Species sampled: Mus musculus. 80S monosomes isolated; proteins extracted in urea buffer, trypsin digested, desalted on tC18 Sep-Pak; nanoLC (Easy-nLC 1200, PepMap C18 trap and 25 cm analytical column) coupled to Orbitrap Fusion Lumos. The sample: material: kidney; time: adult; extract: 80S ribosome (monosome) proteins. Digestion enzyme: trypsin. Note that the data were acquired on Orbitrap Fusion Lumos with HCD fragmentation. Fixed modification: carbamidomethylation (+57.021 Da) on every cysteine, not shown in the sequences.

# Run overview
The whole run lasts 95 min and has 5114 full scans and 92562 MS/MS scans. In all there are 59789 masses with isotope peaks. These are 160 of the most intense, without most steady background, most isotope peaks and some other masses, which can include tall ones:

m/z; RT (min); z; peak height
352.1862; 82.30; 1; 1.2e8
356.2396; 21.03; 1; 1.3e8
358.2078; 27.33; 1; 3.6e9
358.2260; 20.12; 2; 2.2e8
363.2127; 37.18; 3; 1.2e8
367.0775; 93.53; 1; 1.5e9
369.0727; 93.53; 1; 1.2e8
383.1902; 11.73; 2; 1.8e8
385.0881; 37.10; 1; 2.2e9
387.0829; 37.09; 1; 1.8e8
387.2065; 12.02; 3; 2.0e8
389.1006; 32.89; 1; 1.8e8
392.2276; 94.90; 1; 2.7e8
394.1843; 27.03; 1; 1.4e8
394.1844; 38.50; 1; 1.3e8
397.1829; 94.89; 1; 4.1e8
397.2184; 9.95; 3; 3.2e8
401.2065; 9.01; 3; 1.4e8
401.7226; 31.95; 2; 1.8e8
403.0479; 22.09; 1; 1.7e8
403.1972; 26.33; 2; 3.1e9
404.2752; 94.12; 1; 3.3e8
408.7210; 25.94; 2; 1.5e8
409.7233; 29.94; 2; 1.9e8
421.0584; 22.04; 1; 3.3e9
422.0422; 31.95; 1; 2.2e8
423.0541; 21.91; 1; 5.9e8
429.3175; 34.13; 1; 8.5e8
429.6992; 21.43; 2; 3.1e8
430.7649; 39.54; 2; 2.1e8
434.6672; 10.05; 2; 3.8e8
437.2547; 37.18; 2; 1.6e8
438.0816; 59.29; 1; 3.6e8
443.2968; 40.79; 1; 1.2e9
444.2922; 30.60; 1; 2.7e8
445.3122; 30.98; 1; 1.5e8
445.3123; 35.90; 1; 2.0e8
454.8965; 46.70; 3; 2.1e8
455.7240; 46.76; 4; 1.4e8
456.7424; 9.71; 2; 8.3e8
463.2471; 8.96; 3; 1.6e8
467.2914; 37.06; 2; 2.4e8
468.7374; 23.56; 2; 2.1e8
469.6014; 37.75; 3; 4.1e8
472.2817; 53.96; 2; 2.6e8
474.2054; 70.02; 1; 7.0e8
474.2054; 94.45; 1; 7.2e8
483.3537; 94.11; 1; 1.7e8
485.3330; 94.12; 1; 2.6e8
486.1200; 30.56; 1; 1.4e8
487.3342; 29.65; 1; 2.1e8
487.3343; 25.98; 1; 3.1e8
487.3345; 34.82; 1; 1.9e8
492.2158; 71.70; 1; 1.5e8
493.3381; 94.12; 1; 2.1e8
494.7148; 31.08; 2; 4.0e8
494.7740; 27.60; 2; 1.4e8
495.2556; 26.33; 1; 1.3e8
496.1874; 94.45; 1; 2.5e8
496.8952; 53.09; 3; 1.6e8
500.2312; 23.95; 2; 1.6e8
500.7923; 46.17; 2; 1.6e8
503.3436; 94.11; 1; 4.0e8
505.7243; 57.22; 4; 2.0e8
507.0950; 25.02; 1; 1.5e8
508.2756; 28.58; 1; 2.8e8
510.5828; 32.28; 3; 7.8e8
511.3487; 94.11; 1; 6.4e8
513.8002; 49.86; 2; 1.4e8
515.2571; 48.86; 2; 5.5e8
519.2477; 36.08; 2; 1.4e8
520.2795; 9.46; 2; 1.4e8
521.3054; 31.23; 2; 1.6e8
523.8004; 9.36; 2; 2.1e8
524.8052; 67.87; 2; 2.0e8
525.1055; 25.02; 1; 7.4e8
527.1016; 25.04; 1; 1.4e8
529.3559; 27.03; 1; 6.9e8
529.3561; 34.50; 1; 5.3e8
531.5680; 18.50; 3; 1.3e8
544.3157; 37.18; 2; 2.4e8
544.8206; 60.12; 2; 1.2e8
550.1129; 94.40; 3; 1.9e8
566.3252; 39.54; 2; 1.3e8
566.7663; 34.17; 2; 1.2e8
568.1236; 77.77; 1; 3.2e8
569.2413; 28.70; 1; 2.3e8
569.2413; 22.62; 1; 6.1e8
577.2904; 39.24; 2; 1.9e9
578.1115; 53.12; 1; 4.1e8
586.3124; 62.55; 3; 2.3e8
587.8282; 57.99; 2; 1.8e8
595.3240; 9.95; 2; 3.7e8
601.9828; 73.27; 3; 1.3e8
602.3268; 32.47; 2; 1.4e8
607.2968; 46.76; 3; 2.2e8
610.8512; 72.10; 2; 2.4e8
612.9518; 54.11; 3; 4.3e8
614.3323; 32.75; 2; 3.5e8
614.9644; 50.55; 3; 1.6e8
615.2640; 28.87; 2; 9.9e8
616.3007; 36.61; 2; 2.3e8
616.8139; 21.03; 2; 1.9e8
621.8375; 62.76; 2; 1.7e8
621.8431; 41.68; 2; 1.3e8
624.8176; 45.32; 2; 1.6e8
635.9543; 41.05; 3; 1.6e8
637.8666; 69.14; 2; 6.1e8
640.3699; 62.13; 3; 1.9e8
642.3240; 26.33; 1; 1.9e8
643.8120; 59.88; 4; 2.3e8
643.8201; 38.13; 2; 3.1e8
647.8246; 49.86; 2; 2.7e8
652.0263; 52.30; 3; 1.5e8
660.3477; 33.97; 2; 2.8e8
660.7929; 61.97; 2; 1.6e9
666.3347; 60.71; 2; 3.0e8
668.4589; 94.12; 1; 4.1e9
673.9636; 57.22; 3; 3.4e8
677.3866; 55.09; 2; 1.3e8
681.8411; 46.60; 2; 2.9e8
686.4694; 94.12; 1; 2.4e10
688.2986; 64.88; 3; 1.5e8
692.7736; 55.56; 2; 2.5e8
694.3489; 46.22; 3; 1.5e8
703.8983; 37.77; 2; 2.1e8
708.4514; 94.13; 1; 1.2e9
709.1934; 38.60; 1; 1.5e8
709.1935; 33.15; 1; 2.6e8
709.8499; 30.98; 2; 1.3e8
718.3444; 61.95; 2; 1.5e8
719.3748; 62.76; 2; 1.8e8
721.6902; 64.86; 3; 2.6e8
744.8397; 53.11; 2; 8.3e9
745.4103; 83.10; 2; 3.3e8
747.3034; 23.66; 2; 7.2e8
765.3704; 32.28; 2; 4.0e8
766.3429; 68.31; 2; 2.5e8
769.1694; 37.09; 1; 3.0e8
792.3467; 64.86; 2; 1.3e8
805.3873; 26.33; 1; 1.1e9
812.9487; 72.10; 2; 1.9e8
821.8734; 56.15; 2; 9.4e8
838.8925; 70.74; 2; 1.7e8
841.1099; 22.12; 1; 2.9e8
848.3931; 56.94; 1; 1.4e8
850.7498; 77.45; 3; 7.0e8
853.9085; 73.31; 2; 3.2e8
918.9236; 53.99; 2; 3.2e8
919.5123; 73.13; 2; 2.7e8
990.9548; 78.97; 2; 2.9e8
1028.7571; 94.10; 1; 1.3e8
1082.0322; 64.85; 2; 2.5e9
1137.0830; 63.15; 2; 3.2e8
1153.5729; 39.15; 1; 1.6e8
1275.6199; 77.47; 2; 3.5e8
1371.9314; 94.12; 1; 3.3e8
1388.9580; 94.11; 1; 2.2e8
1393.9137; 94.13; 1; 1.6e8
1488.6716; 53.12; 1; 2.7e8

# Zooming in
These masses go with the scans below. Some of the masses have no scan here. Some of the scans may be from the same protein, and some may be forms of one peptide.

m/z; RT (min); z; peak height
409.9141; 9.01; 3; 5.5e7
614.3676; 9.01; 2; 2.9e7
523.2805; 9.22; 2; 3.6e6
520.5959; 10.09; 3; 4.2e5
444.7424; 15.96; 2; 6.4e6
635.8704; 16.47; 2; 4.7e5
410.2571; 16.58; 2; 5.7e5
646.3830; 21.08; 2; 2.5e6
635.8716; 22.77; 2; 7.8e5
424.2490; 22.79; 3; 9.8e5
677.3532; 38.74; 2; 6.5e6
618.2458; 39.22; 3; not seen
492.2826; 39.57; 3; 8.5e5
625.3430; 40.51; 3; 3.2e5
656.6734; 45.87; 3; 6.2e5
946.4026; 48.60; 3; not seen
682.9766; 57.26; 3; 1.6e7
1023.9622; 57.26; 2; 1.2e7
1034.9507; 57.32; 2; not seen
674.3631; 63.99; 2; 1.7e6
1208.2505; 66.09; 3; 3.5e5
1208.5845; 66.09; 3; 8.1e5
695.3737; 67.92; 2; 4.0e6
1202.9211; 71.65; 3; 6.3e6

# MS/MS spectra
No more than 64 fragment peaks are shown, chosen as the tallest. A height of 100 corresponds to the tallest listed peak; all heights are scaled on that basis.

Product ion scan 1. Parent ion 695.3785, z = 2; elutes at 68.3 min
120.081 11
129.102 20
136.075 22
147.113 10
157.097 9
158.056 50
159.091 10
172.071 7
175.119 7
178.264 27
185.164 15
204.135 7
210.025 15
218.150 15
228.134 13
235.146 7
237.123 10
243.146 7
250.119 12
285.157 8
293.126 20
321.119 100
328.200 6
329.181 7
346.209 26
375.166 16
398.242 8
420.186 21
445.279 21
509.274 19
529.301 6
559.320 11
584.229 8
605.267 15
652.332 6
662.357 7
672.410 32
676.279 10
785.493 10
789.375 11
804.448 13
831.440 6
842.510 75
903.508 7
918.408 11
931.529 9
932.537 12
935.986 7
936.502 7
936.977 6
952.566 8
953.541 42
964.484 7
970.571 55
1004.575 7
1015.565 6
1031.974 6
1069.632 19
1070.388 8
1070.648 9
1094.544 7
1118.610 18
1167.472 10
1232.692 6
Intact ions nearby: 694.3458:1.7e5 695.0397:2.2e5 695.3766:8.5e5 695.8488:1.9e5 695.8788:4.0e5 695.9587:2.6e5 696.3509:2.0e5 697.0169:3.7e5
Marked peaks:
m/z 129.102: y1-H2O
m/z 136.075: imm Y
m/z 147.113: y1
m/z 158.056: b1
m/z 218.150: y2
m/z 228.134: int. VQ
m/z 285.157: int. VQG
m/z 293.126: a2
m/z 321.119: b2
m/z 328.200: y3-H2O
m/z 329.181: y3-NH3
m/z 346.209: y3
m/z 398.242: int. VQGI
m/z 420.186: b3
m/z 445.279: y4
m/z 605.267: b5
m/z 672.410: y6
m/z 785.493: y7
m/z 842.510: y8
m/z 953.541: y9-NH3
m/z 970.571: y9
m/z 1069.632: y10
m/z 1232.692: y11
Best candidate: (+43.01)-NYVQGINLVQAK
Confidence in the match: 90%
Lower-ranked matches: nothing close
From: Large ribosomal subunit protein bL12m (Mrpl12, Q9DB15)

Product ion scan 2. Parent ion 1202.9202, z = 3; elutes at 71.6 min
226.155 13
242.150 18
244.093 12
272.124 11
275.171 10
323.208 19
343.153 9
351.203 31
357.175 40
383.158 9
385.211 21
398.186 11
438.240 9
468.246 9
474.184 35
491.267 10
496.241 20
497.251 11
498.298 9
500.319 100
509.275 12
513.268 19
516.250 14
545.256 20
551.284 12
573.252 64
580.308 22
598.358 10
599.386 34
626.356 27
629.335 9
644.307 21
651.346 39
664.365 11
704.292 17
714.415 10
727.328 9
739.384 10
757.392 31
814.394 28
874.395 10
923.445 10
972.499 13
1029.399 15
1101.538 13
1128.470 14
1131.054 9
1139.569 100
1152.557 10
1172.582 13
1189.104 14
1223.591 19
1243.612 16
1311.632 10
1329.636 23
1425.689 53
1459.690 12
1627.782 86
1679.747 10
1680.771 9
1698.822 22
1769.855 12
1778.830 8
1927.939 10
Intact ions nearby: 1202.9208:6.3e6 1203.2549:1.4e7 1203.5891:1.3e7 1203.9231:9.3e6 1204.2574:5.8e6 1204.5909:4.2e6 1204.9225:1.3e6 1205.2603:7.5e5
Marked peaks:
m/z 226.155: int. PK
m/z 242.150: b2
m/z 244.093: int. QD
m/z 272.124: int. DVG
m/z 275.171: y2
m/z 351.203: int. VPGP
m/z 357.175: b3
m/z 385.211: int. DVGL
m/z 438.240: b4-H2O
m/z 474.184: int. PMGGM
m/z 496.241: b5-NH3
m/z 500.319: y4
m/z 509.275: int. PGPVSA
m/z 513.268: b5
m/z 573.252: int. PMGGMV
m/z 598.358: a6
m/z 599.386: y5
m/z 626.356: b6
m/z 714.415: y6
m/z 739.384: b7-H2O
m/z 757.392: b7
m/z 814.394: y15²⁺
m/z 972.499: y8
m/z 1101.538: y9
m/z 1131.054: y23-NH3²⁺
m/z 1139.569: y23²⁺
m/z 1172.582: y10
m/z 1189.104: y24²⁺
m/z 1243.612: y11
m/z 1311.632: y27²⁺
m/z 1329.636: b13
m/z 1425.689: y29²⁺
m/z 1459.690: y13
m/z 1627.782: y15
m/z 1698.822: y16
m/z 1769.855: y17
m/z 1927.939: y19
Best candidate: IQDVGLMPMGGMVPGPVSAAAPASEAAEEEDVPKQK
Confidence in the match: 99%
Lower-ranked matches: nothing close
From: Large ribosomal subunit protein bL12m (Mrpl12, Q9DB15)

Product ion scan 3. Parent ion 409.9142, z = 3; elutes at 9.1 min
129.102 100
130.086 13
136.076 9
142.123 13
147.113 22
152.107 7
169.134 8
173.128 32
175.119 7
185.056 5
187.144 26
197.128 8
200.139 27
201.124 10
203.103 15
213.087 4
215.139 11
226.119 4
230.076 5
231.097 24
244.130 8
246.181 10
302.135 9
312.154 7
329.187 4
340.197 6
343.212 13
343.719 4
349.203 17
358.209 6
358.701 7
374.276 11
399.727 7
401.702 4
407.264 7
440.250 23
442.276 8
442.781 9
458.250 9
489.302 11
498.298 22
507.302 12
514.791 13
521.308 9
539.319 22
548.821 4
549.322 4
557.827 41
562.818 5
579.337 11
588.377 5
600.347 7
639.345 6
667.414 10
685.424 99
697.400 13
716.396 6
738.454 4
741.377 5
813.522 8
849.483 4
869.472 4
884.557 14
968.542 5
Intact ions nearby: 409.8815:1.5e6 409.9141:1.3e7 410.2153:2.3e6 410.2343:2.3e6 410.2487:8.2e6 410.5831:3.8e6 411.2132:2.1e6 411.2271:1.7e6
Marked peaks:
m/z 129.102: y1-H2O
m/z 130.086: y1-NH3
m/z 147.113: y1
m/z 187.144: a2
m/z 197.128: b2-H2O
m/z 200.139: int. AK
m/z 203.103: int. TE-CO
m/z 213.087: int. TE-H2O
m/z 215.139: b2
m/z 231.097: int. TE
m/z 244.130: int. DK
m/z 246.181: y2
m/z 302.135: int. TEA
m/z 312.154: int. PVD
m/z 343.212: y6²⁺
m/z 374.276: y3
m/z 407.264: y7²⁺
m/z 440.250: int. KPVD
m/z 442.781: y8²⁺
m/z 489.302: y4
m/z 498.298: y9-H2O²⁺
m/z 507.302: y9²⁺
m/z 539.319: int. PVDKV
m/z 548.821: y10-H2O²⁺
m/z 549.322: y10-H2O²⁺ M+1
m/z 557.827: y10²⁺
m/z 588.377: y5
m/z 667.414: y6-H2O
m/z 685.424: y6
m/z 813.522: y7
m/z 884.557: y8
Best candidate: LTEAKPVDKVK
Confidence in the match: 99%
Lower-ranked matches: nothing close
From: Large ribosomal subunit protein bL12m (Mrpl12, Q9DB15)

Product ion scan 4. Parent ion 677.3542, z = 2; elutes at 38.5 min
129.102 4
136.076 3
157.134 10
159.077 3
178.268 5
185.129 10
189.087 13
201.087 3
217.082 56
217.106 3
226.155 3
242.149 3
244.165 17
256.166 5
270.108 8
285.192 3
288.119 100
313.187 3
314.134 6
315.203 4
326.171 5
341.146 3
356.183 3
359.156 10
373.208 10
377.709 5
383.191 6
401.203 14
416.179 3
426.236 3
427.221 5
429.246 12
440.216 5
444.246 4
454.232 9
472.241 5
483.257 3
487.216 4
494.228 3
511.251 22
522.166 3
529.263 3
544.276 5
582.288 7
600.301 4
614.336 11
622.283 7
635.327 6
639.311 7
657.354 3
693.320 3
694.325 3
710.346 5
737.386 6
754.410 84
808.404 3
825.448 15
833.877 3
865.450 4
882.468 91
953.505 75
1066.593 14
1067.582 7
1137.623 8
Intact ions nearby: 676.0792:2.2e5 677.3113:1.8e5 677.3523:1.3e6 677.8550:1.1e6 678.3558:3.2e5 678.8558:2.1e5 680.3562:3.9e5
Marked peaks:
m/z 129.102: y1-H2O
m/z 157.134: int. AL-CO
m/z 185.129: int. AL
m/z 189.087: a2
m/z 201.087: int. EA
m/z 217.082: b2
m/z 226.155: y2-H2O
m/z 242.149: int. LAG
m/z 244.165: y2
m/z 256.166: int. ALA
m/z 270.108: b3-H2O
m/z 288.119: b3
m/z 313.187: int. ALAG
m/z 315.203: y3
m/z 326.171: int. PLD
m/z 373.208: a4
m/z 377.709: y7²⁺
m/z 383.191: b4-H2O
m/z 401.203: b4
m/z 429.246: y4
m/z 440.216: int. PLDN
m/z 444.246: a5
m/z 454.232: b5-H2O
m/z 472.241: b5
m/z 511.251: b6-H2O
m/z 529.263: b6
m/z 544.276: y5
m/z 582.288: b7-H2O
m/z 600.301: b7
m/z 657.354: y6
m/z 737.386: y7-NH3
m/z 754.410: y7
m/z 825.448: y8
m/z 865.450: y9-NH3
m/z 882.468: y9
m/z 953.505: y10
m/z 1066.593: y11
m/z 1137.623: y12
Best candidate: SEALAGAPLDNAPK
Confidence in the match: 99%
Lower-ranked matches: nothing close
From: Large ribosomal subunit protein bL12m (Mrpl12, Q9DB15)

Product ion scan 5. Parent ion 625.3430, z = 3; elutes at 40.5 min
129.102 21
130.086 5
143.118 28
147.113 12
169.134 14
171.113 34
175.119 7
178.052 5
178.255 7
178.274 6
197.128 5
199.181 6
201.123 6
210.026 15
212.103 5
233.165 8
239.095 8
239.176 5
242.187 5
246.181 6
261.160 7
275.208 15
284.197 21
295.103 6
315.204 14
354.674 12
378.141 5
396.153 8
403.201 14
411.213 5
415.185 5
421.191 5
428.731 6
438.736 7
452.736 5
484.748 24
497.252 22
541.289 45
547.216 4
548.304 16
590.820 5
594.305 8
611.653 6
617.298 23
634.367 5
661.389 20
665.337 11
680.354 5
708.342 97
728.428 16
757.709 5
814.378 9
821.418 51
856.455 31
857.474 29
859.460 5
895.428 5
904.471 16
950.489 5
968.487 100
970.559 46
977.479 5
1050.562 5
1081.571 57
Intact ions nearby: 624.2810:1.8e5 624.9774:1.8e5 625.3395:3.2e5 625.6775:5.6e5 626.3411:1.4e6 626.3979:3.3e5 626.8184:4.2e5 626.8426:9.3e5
Marked peaks:
m/z 129.102: y1-H2O
m/z 130.086: y1-NH3
m/z 147.113: y1
m/z 201.123: y2-NH3
m/z 315.204: y3
m/z 354.674: b6²⁺
m/z 403.201: b7²⁺
m/z 415.185: int. IEGD
m/z 452.736: b8²⁺
m/z 497.252: b4
m/z 594.305: b5
m/z 708.342: b6
m/z 728.428: y7
m/z 857.474: y8
m/z 904.471: b8
m/z 970.559: y9
Best candidate: (+43.01)-ARPEPNPVIEGDLKPAK
Confidence in the match: 65%
Lower-ranked matches: something unlisted [35%]
From: NADH dehydrogenase [ubiquinone] 1 alpha subcomplex subunit 8 (Ndufa8, Q9DCJ5), if the peptide is right

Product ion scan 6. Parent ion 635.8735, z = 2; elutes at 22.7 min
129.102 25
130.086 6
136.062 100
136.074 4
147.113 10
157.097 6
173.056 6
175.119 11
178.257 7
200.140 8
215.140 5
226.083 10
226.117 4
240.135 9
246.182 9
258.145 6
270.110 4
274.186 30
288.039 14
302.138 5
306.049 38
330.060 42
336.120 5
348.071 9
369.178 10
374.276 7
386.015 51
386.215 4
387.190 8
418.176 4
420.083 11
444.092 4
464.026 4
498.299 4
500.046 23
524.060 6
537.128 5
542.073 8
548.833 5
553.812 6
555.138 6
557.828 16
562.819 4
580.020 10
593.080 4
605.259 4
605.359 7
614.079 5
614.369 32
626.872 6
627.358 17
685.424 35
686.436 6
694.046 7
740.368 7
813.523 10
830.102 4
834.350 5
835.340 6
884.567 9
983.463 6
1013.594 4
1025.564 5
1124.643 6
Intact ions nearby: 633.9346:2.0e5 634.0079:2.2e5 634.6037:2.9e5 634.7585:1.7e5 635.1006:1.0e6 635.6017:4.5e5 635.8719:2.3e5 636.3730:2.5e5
Against scan 3, the neutral mass is about 43.01 Da heavier. Shared peaks include scan 3's y1, y2, y3, y6, y7, y8 and y10²⁺. Shifted by that mass: scan 3's b2 to 258.145.
Marked peaks:
m/z 129.102: a1
m/z 130.086: y1-NH3
m/z 147.113: y1
m/z 157.097: b1
m/z 240.135: b2-H2O
m/z 246.182: y2
m/z 258.145: b2
m/z 302.138: int. TEA
m/z 369.178: b3-H2O
m/z 374.276: y3
m/z 387.190: b3
m/z 498.299: y9-H2O²⁺
m/z 553.812: b10-H2O²⁺
m/z 557.828: y10²⁺
m/z 562.819: b10²⁺
m/z 626.872: precursor-H2O²⁺
m/z 627.358: precursor-NH3²⁺
m/z 685.424: y6
m/z 813.523: y7
m/z 884.567: y8
m/z 1013.594: y9
m/z 1025.564: b9
m/z 1124.643: b10
Best candidate: (+43.01)-LTEAKPVDKVK
Confidence in the match: 85%
Lower-ranked matches: something unlisted [15%]
From: Large ribosomal subunit protein bL12m (Mrpl12, Q9DB15)

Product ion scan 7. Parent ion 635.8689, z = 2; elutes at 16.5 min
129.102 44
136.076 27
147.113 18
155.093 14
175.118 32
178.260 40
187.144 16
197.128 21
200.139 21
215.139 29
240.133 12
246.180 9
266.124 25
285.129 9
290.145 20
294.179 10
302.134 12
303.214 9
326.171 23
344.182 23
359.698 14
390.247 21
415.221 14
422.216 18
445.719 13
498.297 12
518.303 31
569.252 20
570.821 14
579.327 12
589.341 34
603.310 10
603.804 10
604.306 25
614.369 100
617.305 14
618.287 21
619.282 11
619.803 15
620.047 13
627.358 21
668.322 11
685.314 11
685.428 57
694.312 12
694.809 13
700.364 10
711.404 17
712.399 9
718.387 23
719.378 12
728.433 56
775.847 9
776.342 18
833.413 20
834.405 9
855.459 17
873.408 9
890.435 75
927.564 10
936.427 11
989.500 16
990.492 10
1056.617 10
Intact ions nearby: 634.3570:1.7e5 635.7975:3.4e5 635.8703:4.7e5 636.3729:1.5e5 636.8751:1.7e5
Relative to scan 3, the neutral mass is about 43.00 Da heavier. The peaks in common include scan 3's b2, y1 and y2. Moved by the same mass, divided by the ion's charge: scan 3's y6 to 728.433, y8 to 927.564, y10²⁺ to 579.327.
Marked peaks:
m/z 129.102: y1-H2O
m/z 147.113: y1
m/z 187.144: a2
m/z 197.128: b2-H2O
m/z 215.139: b2
m/z 246.180: y2
m/z 302.134: int. TEA
m/z 326.171: b3-H2O
m/z 344.182: b3
m/z 415.221: b4
m/z 570.821: y10-NH3²⁺
m/z 579.327: y10²⁺
m/z 627.358: precursor-NH3²⁺
m/z 711.404: y6-NH3
m/z 728.433: y6
m/z 927.564: y8
m/z 1056.617: y9
Best candidate: LTEAKPVDK(+43.01)VK
Confidence in the match: 70%
Lower-ranked matches: LTEAK(+43.01)PVDKVK [15%]; something unlisted [15%]
The doubt is over which residue is modified.
From: Large ribosomal subunit protein bL12m (Mrpl12, Q9DB15)

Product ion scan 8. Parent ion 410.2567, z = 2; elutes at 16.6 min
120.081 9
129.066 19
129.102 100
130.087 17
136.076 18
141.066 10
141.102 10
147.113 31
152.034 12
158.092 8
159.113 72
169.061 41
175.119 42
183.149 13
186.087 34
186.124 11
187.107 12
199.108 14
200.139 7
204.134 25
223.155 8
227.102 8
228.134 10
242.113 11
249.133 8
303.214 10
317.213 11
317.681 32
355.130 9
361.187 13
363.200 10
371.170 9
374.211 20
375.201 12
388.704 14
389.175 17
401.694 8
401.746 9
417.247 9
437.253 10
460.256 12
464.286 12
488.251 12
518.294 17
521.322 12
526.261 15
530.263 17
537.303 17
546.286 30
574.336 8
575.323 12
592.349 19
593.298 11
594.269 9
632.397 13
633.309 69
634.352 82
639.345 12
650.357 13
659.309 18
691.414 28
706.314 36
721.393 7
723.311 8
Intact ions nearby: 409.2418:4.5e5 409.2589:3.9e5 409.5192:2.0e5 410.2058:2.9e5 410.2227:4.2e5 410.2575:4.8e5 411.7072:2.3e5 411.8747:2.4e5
Marked peaks:
m/z 120.081: imm F
m/z 129.102: y1-H2O
m/z 130.087: y1-NH3
m/z 147.113: y1
m/z 186.124: y2-H2O
m/z 187.107: y2-NH3
m/z 204.134: y2
m/z 401.746: precursor-NH3²⁺
m/z 464.286: y4
m/z 575.323: y5-NH3
m/z 592.349: y5
m/z 691.414: y6
Best candidate: KVQFLGK
Confidence in the match: 90%
Lower-ranked matches: nothing close
From: Trafficking protein particle complex subunit 2 (Trappc2, Q9CQP2)

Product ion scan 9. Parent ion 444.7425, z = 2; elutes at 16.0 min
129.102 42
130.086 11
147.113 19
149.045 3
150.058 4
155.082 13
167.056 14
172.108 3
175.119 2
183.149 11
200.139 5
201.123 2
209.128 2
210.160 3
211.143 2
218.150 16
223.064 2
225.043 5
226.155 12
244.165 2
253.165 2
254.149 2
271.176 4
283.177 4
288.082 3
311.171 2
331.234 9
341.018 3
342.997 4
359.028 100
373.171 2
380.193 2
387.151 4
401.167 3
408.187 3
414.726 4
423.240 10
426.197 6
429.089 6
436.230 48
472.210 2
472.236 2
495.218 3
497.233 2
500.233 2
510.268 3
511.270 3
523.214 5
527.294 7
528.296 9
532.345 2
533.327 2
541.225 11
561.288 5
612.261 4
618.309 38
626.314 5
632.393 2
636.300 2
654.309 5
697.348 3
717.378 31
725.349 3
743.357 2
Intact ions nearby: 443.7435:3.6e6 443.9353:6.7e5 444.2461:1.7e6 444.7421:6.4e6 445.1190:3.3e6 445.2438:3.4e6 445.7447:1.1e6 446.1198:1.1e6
Marked peaks:
m/z 129.102: y1-H2O
m/z 130.086: y1-NH3
m/z 147.113: y1
m/z 172.108: b1
m/z 200.139: y2-H2O
m/z 201.123: y2-NH3
m/z 218.150: y2
m/z 253.165: b2-H2O
m/z 254.149: b2-NH3
m/z 271.176: b2
m/z 288.082: int. GDD
m/z 311.171: b3-NH3
m/z 331.234: y3
m/z 387.151: int. VGDD
m/z 401.167: int. GDDI
m/z 426.197: b4-NH3
m/z 436.230: precursor-NH3²⁺
m/z 541.225: b5-NH3
m/z 561.288: y5
m/z 618.309: y6
m/z 654.309: b6-NH3
m/z 717.378: y7
m/z 725.349: b7-NH3
Best candidate: (+43.01)-KVGDDIAK
Confidence in the match: 90%
Lower-ranked matches: nothing close
From: Large ribosomal subunit protein uL11 (Rpl12, P35979)

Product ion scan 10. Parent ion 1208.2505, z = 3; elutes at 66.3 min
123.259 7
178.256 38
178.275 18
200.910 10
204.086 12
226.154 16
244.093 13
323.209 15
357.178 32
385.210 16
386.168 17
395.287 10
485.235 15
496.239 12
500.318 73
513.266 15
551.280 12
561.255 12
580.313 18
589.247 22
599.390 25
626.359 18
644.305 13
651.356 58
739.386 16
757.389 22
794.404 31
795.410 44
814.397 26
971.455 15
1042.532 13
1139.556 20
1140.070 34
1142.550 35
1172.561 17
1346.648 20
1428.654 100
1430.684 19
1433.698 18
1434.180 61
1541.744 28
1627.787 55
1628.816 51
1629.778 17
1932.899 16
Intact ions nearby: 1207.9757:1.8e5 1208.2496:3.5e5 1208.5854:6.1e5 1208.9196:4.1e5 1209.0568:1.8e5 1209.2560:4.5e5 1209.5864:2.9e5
Compared with scan 2, this peptide measures about 15.99 Da heavier. Recurring here: scan 2's b6, b7, y4, y5, y10, y15, y15²⁺ and y23²⁺. Moved by the same mass, divided by the ion's charge: scan 2's y29²⁺ to 1433.698.
Marked peaks:
m/z 357.178: b3
m/z 385.210: int. DVGL
m/z 496.239: b5-NH3
m/z 500.318: y4
m/z 513.266: b5
m/z 551.280: y9²⁺
m/z 589.247: int. PMGGM(+15.99)V
m/z 599.390: y5
m/z 626.359: b6
m/z 739.386: b7-H2O
m/z 757.389: b7
m/z 814.397: y15²⁺
m/z 1139.556: y23²⁺
m/z 1172.561: y10
m/z 1433.698: y29²⁺
m/z 1627.787: y15
Best candidate: IQDVGLMPMGGM(+15.99)VPGPVSAAAPASEAAEEEDVPKQK
Confidence in the match: 50%
Lower-ranked matches: IQDVGLMPM(+15.99)GGMVPGPVSAAAPASEAAEEEDVPKQK [40%]
The doubt is over which residue is modified.
From: Large ribosomal subunit protein bL12m (Mrpl12, Q9DB15)

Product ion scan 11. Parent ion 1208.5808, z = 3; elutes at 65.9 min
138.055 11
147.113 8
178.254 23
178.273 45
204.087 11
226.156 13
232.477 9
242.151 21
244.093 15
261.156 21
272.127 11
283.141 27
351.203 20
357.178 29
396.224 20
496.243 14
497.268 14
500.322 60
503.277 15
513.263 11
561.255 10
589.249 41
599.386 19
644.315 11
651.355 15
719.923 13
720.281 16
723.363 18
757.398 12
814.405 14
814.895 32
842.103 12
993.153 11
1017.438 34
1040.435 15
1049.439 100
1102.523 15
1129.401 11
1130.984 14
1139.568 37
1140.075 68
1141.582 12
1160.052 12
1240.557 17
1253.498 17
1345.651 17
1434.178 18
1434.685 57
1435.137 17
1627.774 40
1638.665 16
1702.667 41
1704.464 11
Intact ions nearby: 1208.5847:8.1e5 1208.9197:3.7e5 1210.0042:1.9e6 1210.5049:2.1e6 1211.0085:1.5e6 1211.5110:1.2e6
Marked peaks:
m/z 147.113: y1
m/z 242.151: b2
m/z 272.127: int. DVG
m/z 351.203: int. VPGP
m/z 357.178: b3
m/z 496.243: b5-NH3
m/z 500.322: y4
m/z 513.263: b5
m/z 589.249: int. PM(+15.99)GGMV
m/z 599.386: y5
m/z 757.398: b7
m/z 814.405: y15²⁺
m/z 1139.568: y23²⁺
m/z 1140.075: y23²⁺ M+1
m/z 1345.651: b13
m/z 1627.774: y15
Best candidate: IQDVGLMPM(+15.99)GGMVPGPVSAAAPASEAAEEEDVPKQK selected as M+1
Confidence in the match: 60%
Lower-ranked matches: something unlisted [40%]
From: Large ribosomal subunit protein bL12m (Mrpl12, Q9DB15), if the peptide is right

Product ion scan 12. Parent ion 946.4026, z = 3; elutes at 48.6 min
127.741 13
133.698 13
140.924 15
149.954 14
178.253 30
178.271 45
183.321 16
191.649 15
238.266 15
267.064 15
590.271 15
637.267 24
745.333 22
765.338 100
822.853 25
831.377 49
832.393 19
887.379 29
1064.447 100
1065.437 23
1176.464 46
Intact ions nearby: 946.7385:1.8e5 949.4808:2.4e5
Marked peaks:
m/z 637.267: b10²⁺
m/z 765.338: y6
m/z 822.853: y14-NH3²⁺
m/z 831.377: y14²⁺
m/z 887.379: b14²⁺
m/z 1064.447: y9
m/z 1176.464: b9
Best candidate: SFCHEEKEEPPFQQPSDPEGCFR
Confidence in the match: 60%
Lower-ranked matches: something unlisted [40%]
From: Tubulointerstitial nephritis antigen-like (Tinag, Q9WUR0), if the peptide is right

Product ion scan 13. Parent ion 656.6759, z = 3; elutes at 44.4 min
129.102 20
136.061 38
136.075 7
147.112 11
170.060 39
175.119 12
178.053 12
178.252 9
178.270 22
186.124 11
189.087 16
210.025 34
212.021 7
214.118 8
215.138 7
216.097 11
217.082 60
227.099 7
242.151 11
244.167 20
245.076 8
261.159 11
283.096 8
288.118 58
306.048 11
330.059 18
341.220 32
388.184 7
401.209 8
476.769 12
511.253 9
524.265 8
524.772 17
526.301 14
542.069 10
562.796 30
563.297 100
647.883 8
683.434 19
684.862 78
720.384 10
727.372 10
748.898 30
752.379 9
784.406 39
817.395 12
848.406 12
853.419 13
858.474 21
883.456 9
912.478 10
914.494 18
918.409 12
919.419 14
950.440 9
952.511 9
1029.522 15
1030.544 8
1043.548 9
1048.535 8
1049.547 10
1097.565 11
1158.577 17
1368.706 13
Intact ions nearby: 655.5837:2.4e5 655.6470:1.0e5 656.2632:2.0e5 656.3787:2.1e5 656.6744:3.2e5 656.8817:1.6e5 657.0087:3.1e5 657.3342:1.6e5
Against scan 4, the neutral mass is about 614.31 Da heavier. The peaks in common include that scan's b2, b3, b4 and y2. Shifted by that mass, divided by the ion's charge: that scan's y4 to 1043.548 (y9 here), y5 to 1158.577 (y10 here), y7 to 1368.706 (y12 here), y7²⁺ to 684.862 (y12²⁺ here).
Marked peaks:
m/z 129.102: y1-H2O
m/z 136.075: imm Y
m/z 147.112: y1
m/z 189.087: a2
m/z 217.082: b2
m/z 242.151: int. LAG
m/z 244.167: y2
m/z 288.118: b3
m/z 341.220: y3
m/z 401.209: b4
m/z 511.253: b6-H2O
m/z 684.862: y12²⁺
m/z 720.384: y13²⁺
m/z 748.898: y14²⁺
m/z 784.406: y15²⁺
m/z 858.474: y7
m/z 912.478: y8-NH3
m/z 1043.548: y9
m/z 1158.577: y10
m/z 1368.706: y12
Best candidate: SEALAGAPLDNAPKEYPPK
Confidence in the match: 99%
Lower-ranked matches: nothing close
From: Large ribosomal subunit protein bL12m (Mrpl12, Q9DB15)

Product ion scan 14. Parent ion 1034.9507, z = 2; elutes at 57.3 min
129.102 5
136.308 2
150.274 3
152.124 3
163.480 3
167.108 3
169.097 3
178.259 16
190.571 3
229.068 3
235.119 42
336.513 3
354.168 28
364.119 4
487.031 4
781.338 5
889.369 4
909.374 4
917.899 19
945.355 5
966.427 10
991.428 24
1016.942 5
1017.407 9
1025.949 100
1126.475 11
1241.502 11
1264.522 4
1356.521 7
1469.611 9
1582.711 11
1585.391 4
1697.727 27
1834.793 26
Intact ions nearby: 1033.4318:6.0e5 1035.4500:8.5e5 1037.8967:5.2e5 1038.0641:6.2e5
Marked peaks:
m/z 169.097: int. PA
m/z 235.119: b2
m/z 354.168: b3-H2O
m/z 889.369: b16-H2O²⁺
m/z 909.374: y17-NH3²⁺
m/z 917.899: y17²⁺
m/z 966.427: y18²⁺
m/z 991.428: y10
m/z 1025.949: precursor-H2O²⁺
m/z 1241.502: y12
m/z 1356.521: y13
m/z 1469.611: y14
m/z 1582.711: y15
m/z 1697.727: y16
m/z 1834.793: y17
Best candidate: HPHDIIDDINSGAVECPAS with a sodium ion in place of a proton (+21.982 Da) (unlocalised)
Confidence in the match: 30%
Lower-ranked matches: something unlisted [70%]
From: Large ribosomal subunit protein uL11 (Rpl12, P35979), if the peptide is right

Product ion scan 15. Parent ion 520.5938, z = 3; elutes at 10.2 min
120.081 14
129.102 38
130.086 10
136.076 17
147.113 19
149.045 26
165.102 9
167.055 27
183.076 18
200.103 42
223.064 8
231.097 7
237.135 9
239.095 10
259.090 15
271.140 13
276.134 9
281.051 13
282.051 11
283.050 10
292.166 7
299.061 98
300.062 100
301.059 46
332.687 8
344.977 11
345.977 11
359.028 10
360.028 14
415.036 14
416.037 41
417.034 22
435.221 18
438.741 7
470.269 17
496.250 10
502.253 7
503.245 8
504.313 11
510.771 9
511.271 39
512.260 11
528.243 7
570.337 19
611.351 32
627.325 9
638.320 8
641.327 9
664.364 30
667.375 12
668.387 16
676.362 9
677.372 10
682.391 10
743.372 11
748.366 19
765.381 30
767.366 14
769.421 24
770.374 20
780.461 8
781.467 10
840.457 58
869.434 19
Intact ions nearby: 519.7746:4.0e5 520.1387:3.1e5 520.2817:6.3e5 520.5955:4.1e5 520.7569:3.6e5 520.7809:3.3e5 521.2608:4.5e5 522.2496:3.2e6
Marked peaks:
m/z 129.102: y1-H2O
m/z 130.086: y1-NH3
m/z 136.076: imm Y
m/z 147.113: y1
m/z 237.135: b2
m/z 292.166: y2-H2O
m/z 332.687: y5²⁺
m/z 638.320: b6
m/z 664.364: y5
m/z 767.366: b7
Best candidate: HVVSTNEEPEKYK
Confidence in the match: 90%
Lower-ranked matches: nothing close
From: Tubulointerstitial nephritis antigen-like (Tinag, Q9WUR0)
Probably mixed in: AQASAPAQAPK (2+, m/z 520.28): b2 200.103, b3 271.140, y6 611.351, y7 682.391, y8 769.421, y9 840.457

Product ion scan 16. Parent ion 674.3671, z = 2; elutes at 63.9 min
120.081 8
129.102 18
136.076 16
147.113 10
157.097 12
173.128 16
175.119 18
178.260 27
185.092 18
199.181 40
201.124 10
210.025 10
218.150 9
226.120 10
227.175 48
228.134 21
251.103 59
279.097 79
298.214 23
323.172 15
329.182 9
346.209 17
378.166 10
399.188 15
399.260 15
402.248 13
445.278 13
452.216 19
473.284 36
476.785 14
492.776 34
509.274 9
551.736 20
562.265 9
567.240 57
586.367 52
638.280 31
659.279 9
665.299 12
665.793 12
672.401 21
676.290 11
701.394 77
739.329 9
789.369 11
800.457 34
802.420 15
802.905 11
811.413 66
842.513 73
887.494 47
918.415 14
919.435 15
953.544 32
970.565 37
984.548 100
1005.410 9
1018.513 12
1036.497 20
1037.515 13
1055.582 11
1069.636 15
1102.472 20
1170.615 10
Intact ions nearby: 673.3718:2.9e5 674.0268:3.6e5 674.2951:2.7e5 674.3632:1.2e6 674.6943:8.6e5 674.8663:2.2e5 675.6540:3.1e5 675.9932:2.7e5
Compared with scan 1, the neutral mass is about 42.02 Da lighter. Recurring here: scan 1's y1, y2, y3, y4, y6, y8, y9 and y10. Moved by the same mass: scan 1's b2 to 279.097, b3 to 378.166.
Marked peaks:
m/z 129.102: y1-H2O
m/z 136.076: imm Y
m/z 147.113: y1
m/z 201.124: y2-NH3
m/z 218.150: y2
m/z 251.103: a2
m/z 279.097: b2
m/z 329.182: y3-NH3
m/z 346.209: y3
m/z 378.166: b3
m/z 445.278: y4
m/z 672.401: y6
m/z 842.513: y8
m/z 953.544: y9-NH3
m/z 970.565: y9
m/z 1069.636: y10
Best candidate: N(+0.98)YVQGINLVQAK
Confidence in the match: 98%
Lower-ranked matches: nothing close
From: Large ribosomal subunit protein bL12m (Mrpl12, Q9DB15)

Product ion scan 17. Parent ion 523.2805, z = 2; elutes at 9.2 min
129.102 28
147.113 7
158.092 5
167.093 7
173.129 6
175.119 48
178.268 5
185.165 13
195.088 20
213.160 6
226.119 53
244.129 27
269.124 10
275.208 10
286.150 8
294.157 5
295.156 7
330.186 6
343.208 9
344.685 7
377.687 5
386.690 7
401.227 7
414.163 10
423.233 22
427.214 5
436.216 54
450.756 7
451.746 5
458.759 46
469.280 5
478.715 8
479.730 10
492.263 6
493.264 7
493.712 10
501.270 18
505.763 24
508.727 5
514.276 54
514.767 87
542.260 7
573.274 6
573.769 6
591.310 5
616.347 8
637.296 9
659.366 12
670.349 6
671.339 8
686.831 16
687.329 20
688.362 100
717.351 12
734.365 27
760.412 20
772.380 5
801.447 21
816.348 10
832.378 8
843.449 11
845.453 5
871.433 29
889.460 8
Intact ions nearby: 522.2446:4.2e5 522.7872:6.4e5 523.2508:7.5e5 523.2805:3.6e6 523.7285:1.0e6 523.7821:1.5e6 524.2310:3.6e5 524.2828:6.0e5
Marked peaks:
m/z 158.092: y1-NH3
m/z 175.119: y1
m/z 269.124: b2-NH3
m/z 286.150: b2
m/z 330.186: y5²⁺
m/z 377.687: b6-H2O²⁺
m/z 386.690: b6²⁺
m/z 427.214: b7-H2O²⁺
m/z 436.216: b7²⁺
m/z 458.759: y7²⁺
m/z 514.276: precursor-H2O²⁺
m/z 514.767: precursor-NH3²⁺
m/z 659.366: y5
m/z 671.339: b5
m/z 760.412: y6
m/z 772.380: b6
m/z 843.449: a7
m/z 871.433: b7
Best candidate: ERTHFTVR
Confidence in the match: 99%
Lower-ranked matches: nothing close
From: Large ribosomal subunit protein bL12m (Mrpl12, Q9DB15)
Probably mixed in: GSVLPNSDKK (2+, m/z 522.79): y1 147.113, b3 244.129, y2 275.208, y5 591.310, y6 688.362, y7 801.447

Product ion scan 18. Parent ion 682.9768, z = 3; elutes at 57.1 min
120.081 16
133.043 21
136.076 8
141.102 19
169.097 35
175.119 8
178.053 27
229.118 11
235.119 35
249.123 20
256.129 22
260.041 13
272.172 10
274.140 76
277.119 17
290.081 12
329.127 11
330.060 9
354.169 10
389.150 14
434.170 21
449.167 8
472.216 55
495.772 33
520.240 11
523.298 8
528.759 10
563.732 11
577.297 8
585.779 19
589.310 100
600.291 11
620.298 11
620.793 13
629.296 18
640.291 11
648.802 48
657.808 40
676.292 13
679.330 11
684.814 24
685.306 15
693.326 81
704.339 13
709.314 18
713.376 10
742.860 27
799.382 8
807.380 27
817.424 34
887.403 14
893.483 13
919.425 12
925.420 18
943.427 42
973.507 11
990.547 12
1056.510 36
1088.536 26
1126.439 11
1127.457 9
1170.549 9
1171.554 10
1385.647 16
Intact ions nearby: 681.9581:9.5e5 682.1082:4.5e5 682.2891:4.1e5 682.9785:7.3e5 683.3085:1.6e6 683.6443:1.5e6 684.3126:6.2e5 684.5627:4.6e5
Marked peaks:
m/z 133.043: imm C(cam)
m/z 141.102: int. PA-CO
m/z 169.097: int. PA
m/z 229.118: int. DI
m/z 235.119: b2
m/z 256.129: y3-H2O
m/z 274.140: y3
m/z 290.081: int. EC
m/z 329.127: int. CPA
m/z 354.169: b3-H2O
m/z 389.150: int. VEC
m/z 434.170: y4
m/z 472.216: b8²⁺
m/z 528.759: b9²⁺
m/z 585.779: b10²⁺
m/z 600.291: b5
m/z 620.298: b11-H2O²⁺
m/z 629.296: b11²⁺
m/z 648.802: b12-H2O²⁺
m/z 657.808: b12²⁺
m/z 684.814: b13-NH3²⁺
m/z 693.326: b13²⁺
m/z 713.376: b6
m/z 742.860: b14²⁺
m/z 807.380: b15²⁺
m/z 887.403: b16²⁺
m/z 925.420: b8-H2O
m/z 943.427: b8
m/z 1056.510: b9
m/z 1170.549: b10
m/z 1171.554: b10 M+1
m/z 1385.647: b13
Best candidate: HPHDIIDDINSGAVECPAS
Confidence in the match: 99%
Lower-ranked matches: nothing close
From: Large ribosomal subunit protein uL11 (Rpl12, P35979)
Probably mixed in: FEDGVLDPGYPR (2+, m/z 682.83): y1 175.119, y2 272.172, b2 277.119, b4 449.167, y5 589.310, y6 704.339, y7 817.424, y9 973.507, y10 1088.536

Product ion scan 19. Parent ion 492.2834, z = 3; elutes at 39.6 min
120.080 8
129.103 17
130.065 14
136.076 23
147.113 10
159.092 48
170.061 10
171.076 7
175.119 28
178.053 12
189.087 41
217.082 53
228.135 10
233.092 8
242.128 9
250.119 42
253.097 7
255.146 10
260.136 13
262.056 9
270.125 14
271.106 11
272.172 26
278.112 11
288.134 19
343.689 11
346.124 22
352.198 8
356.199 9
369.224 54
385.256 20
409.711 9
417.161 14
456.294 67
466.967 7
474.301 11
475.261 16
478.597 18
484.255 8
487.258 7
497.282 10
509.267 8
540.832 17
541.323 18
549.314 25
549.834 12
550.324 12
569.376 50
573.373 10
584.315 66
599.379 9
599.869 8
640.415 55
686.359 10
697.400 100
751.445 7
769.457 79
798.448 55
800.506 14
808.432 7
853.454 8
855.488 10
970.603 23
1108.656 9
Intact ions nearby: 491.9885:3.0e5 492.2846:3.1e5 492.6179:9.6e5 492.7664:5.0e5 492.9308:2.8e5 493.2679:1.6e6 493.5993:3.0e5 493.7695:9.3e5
Marked peaks:
m/z 129.103: y1-H2O
m/z 136.076: imm Y
m/z 147.113: y1
m/z 250.119: a2
m/z 278.112: b2
m/z 474.301: y4
m/z 541.323: y10-NH3²⁺
m/z 549.834: y10²⁺
m/z 573.373: y5
m/z 599.379: y11²⁺
m/z 800.506: y7
m/z 970.603: y9
Best candidate: NYVQGINLVQAKK
Confidence in the match: 90%
Lower-ranked matches: nothing close
From: Large ribosomal subunit protein bL12m (Mrpl12, Q9DB15)
Probably mixed in: SEEALALPR (2+, m/z 493.27): y1 175.119, b2 217.082, y2 272.172, b3 346.124, y3 385.256, b4 417.161, y4 456.294, y5 569.376, y6 640.415, y7 769.457

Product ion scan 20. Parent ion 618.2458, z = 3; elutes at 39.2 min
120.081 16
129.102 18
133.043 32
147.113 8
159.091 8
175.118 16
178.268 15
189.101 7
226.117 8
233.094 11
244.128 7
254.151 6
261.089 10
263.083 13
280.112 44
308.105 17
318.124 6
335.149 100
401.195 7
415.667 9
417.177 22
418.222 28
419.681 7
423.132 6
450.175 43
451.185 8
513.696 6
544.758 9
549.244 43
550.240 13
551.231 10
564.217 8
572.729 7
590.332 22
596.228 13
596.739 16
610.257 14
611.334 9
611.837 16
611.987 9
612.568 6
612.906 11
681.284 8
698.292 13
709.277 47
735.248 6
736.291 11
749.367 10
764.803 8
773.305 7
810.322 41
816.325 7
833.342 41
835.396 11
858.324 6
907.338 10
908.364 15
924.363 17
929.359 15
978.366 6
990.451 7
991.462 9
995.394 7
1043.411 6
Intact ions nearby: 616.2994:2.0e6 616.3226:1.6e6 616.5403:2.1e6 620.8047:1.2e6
Marked peaks:
m/z 120.081: imm F
m/z 133.043: a1
m/z 175.118: y1
m/z 244.128: int. DK
m/z 280.112: a2
m/z 308.105: b2
m/z 318.124: y2-NH3
m/z 335.149: y2
m/z 423.132: b3
m/z 450.175: y3
m/z 513.696: b8-NH3²⁺
m/z 549.244: y4
m/z 551.231: b4
m/z 564.217: b9-NH3²⁺
m/z 572.729: b9²⁺
m/z 612.568: precursor-NH3³⁺
m/z 612.906: precursor-NH3³⁺ M+1
m/z 698.292: b5
m/z 709.277: y5
m/z 764.803: y12-NH3²⁺
m/z 773.305: y12²⁺
m/z 810.322: y6
m/z 858.324: b6
m/z 907.338: y7-NH3
m/z 924.363: y7
m/z 929.359: b7
m/z 978.366: y8-NH3
m/z 995.394: y8
m/z 1043.411: b8
Best candidate: CFDKFCANTCVDCR
Confidence in the match: 99%
Lower-ranked matches: nothing close
From: Four and a half LIM domains protein 1 (Fhl1, P97447)

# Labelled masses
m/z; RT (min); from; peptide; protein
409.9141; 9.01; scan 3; LTEAKPVDKVK; Mrpl12
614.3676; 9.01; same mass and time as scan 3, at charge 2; LTEAKPVDKVK; Mrpl12
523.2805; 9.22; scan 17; ERTHFTVR; Mrpl12
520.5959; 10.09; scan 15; HVVSTNEEPEKYK; Tinag
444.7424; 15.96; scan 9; (+43.01)-KVGDDIAK; Rpl12
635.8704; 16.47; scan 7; LTEAKPVDK(+43.01)VK (site uncertain); Mrpl12
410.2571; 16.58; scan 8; KVQFLGK; Trappc2
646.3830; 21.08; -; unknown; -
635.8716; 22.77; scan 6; (+43.01)-LTEAKPVDKVK; Mrpl12
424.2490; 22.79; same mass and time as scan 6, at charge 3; (+43.01)-LTEAKPVDKVK; Mrpl12
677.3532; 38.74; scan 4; SEALAGAPLDNAPK; Mrpl12
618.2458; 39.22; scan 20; CFDKFCANTCVDCR; Fhl1
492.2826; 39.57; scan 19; NYVQGINLVQAKK; Mrpl12
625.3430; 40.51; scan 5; (+43.01)-ARPEPNPVIEGDLKPAK (uncertain); Ndufa8, if the peptide is right
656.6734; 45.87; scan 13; SEALAGAPLDNAPKEYPPK; Mrpl12
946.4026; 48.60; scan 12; SFCHEEKEEPPFQQPSDPEGCFR (uncertain); Tinag, if the peptide is right
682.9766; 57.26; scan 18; HPHDIIDDINSGAVECPAS; Rpl12
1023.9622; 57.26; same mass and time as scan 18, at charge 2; HPHDIIDDINSGAVECPAS; Rpl12
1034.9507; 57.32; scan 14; HPHDIIDDINSGAVECPAS and a sodium ion in place of a proton (+21.982 Da), position not fixed by the fragments (only a guess); Rpl12, if the peptide is right
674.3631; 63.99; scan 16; N(+0.98)YVQGINLVQAK; Mrpl12
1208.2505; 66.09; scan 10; IQDVGLMPMGGM(+15.99)VPGPVSAAAPASEAAEEEDVPKQK (site uncertain); Mrpl12
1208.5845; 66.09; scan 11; IQDVGLMPM(+15.99)GGMVPGPVSAAAPASEAAEEEDVPKQK selected as M+1 (uncertain); Mrpl12, if the peptide is right
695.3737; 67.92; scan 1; (+43.01)-NYVQGINLVQAK; Mrpl12
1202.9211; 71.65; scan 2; IQDVGLMPMGGMVPGPVSAAAPASEAAEEEDVPKQK; Mrpl12

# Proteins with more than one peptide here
- Scans 1, 2, 3, 4, 6, 7, 10, 13, 16, 17 and 19: 7 peptides of Large ribosomal subunit protein bL12m (Mrpl12, Q9DB15). These scans cover residues 46-64, 93-147 and 154-166 of its 201 residues. Scan 11 may belong here too.
- Scans 9 and 18: 2 peptides of Large ribosomal subunit protein uL11 (Rpl12, P35979). These scans cover residues 41-48 and 147-165 of its 165 residues. Scan 14 may belong here too.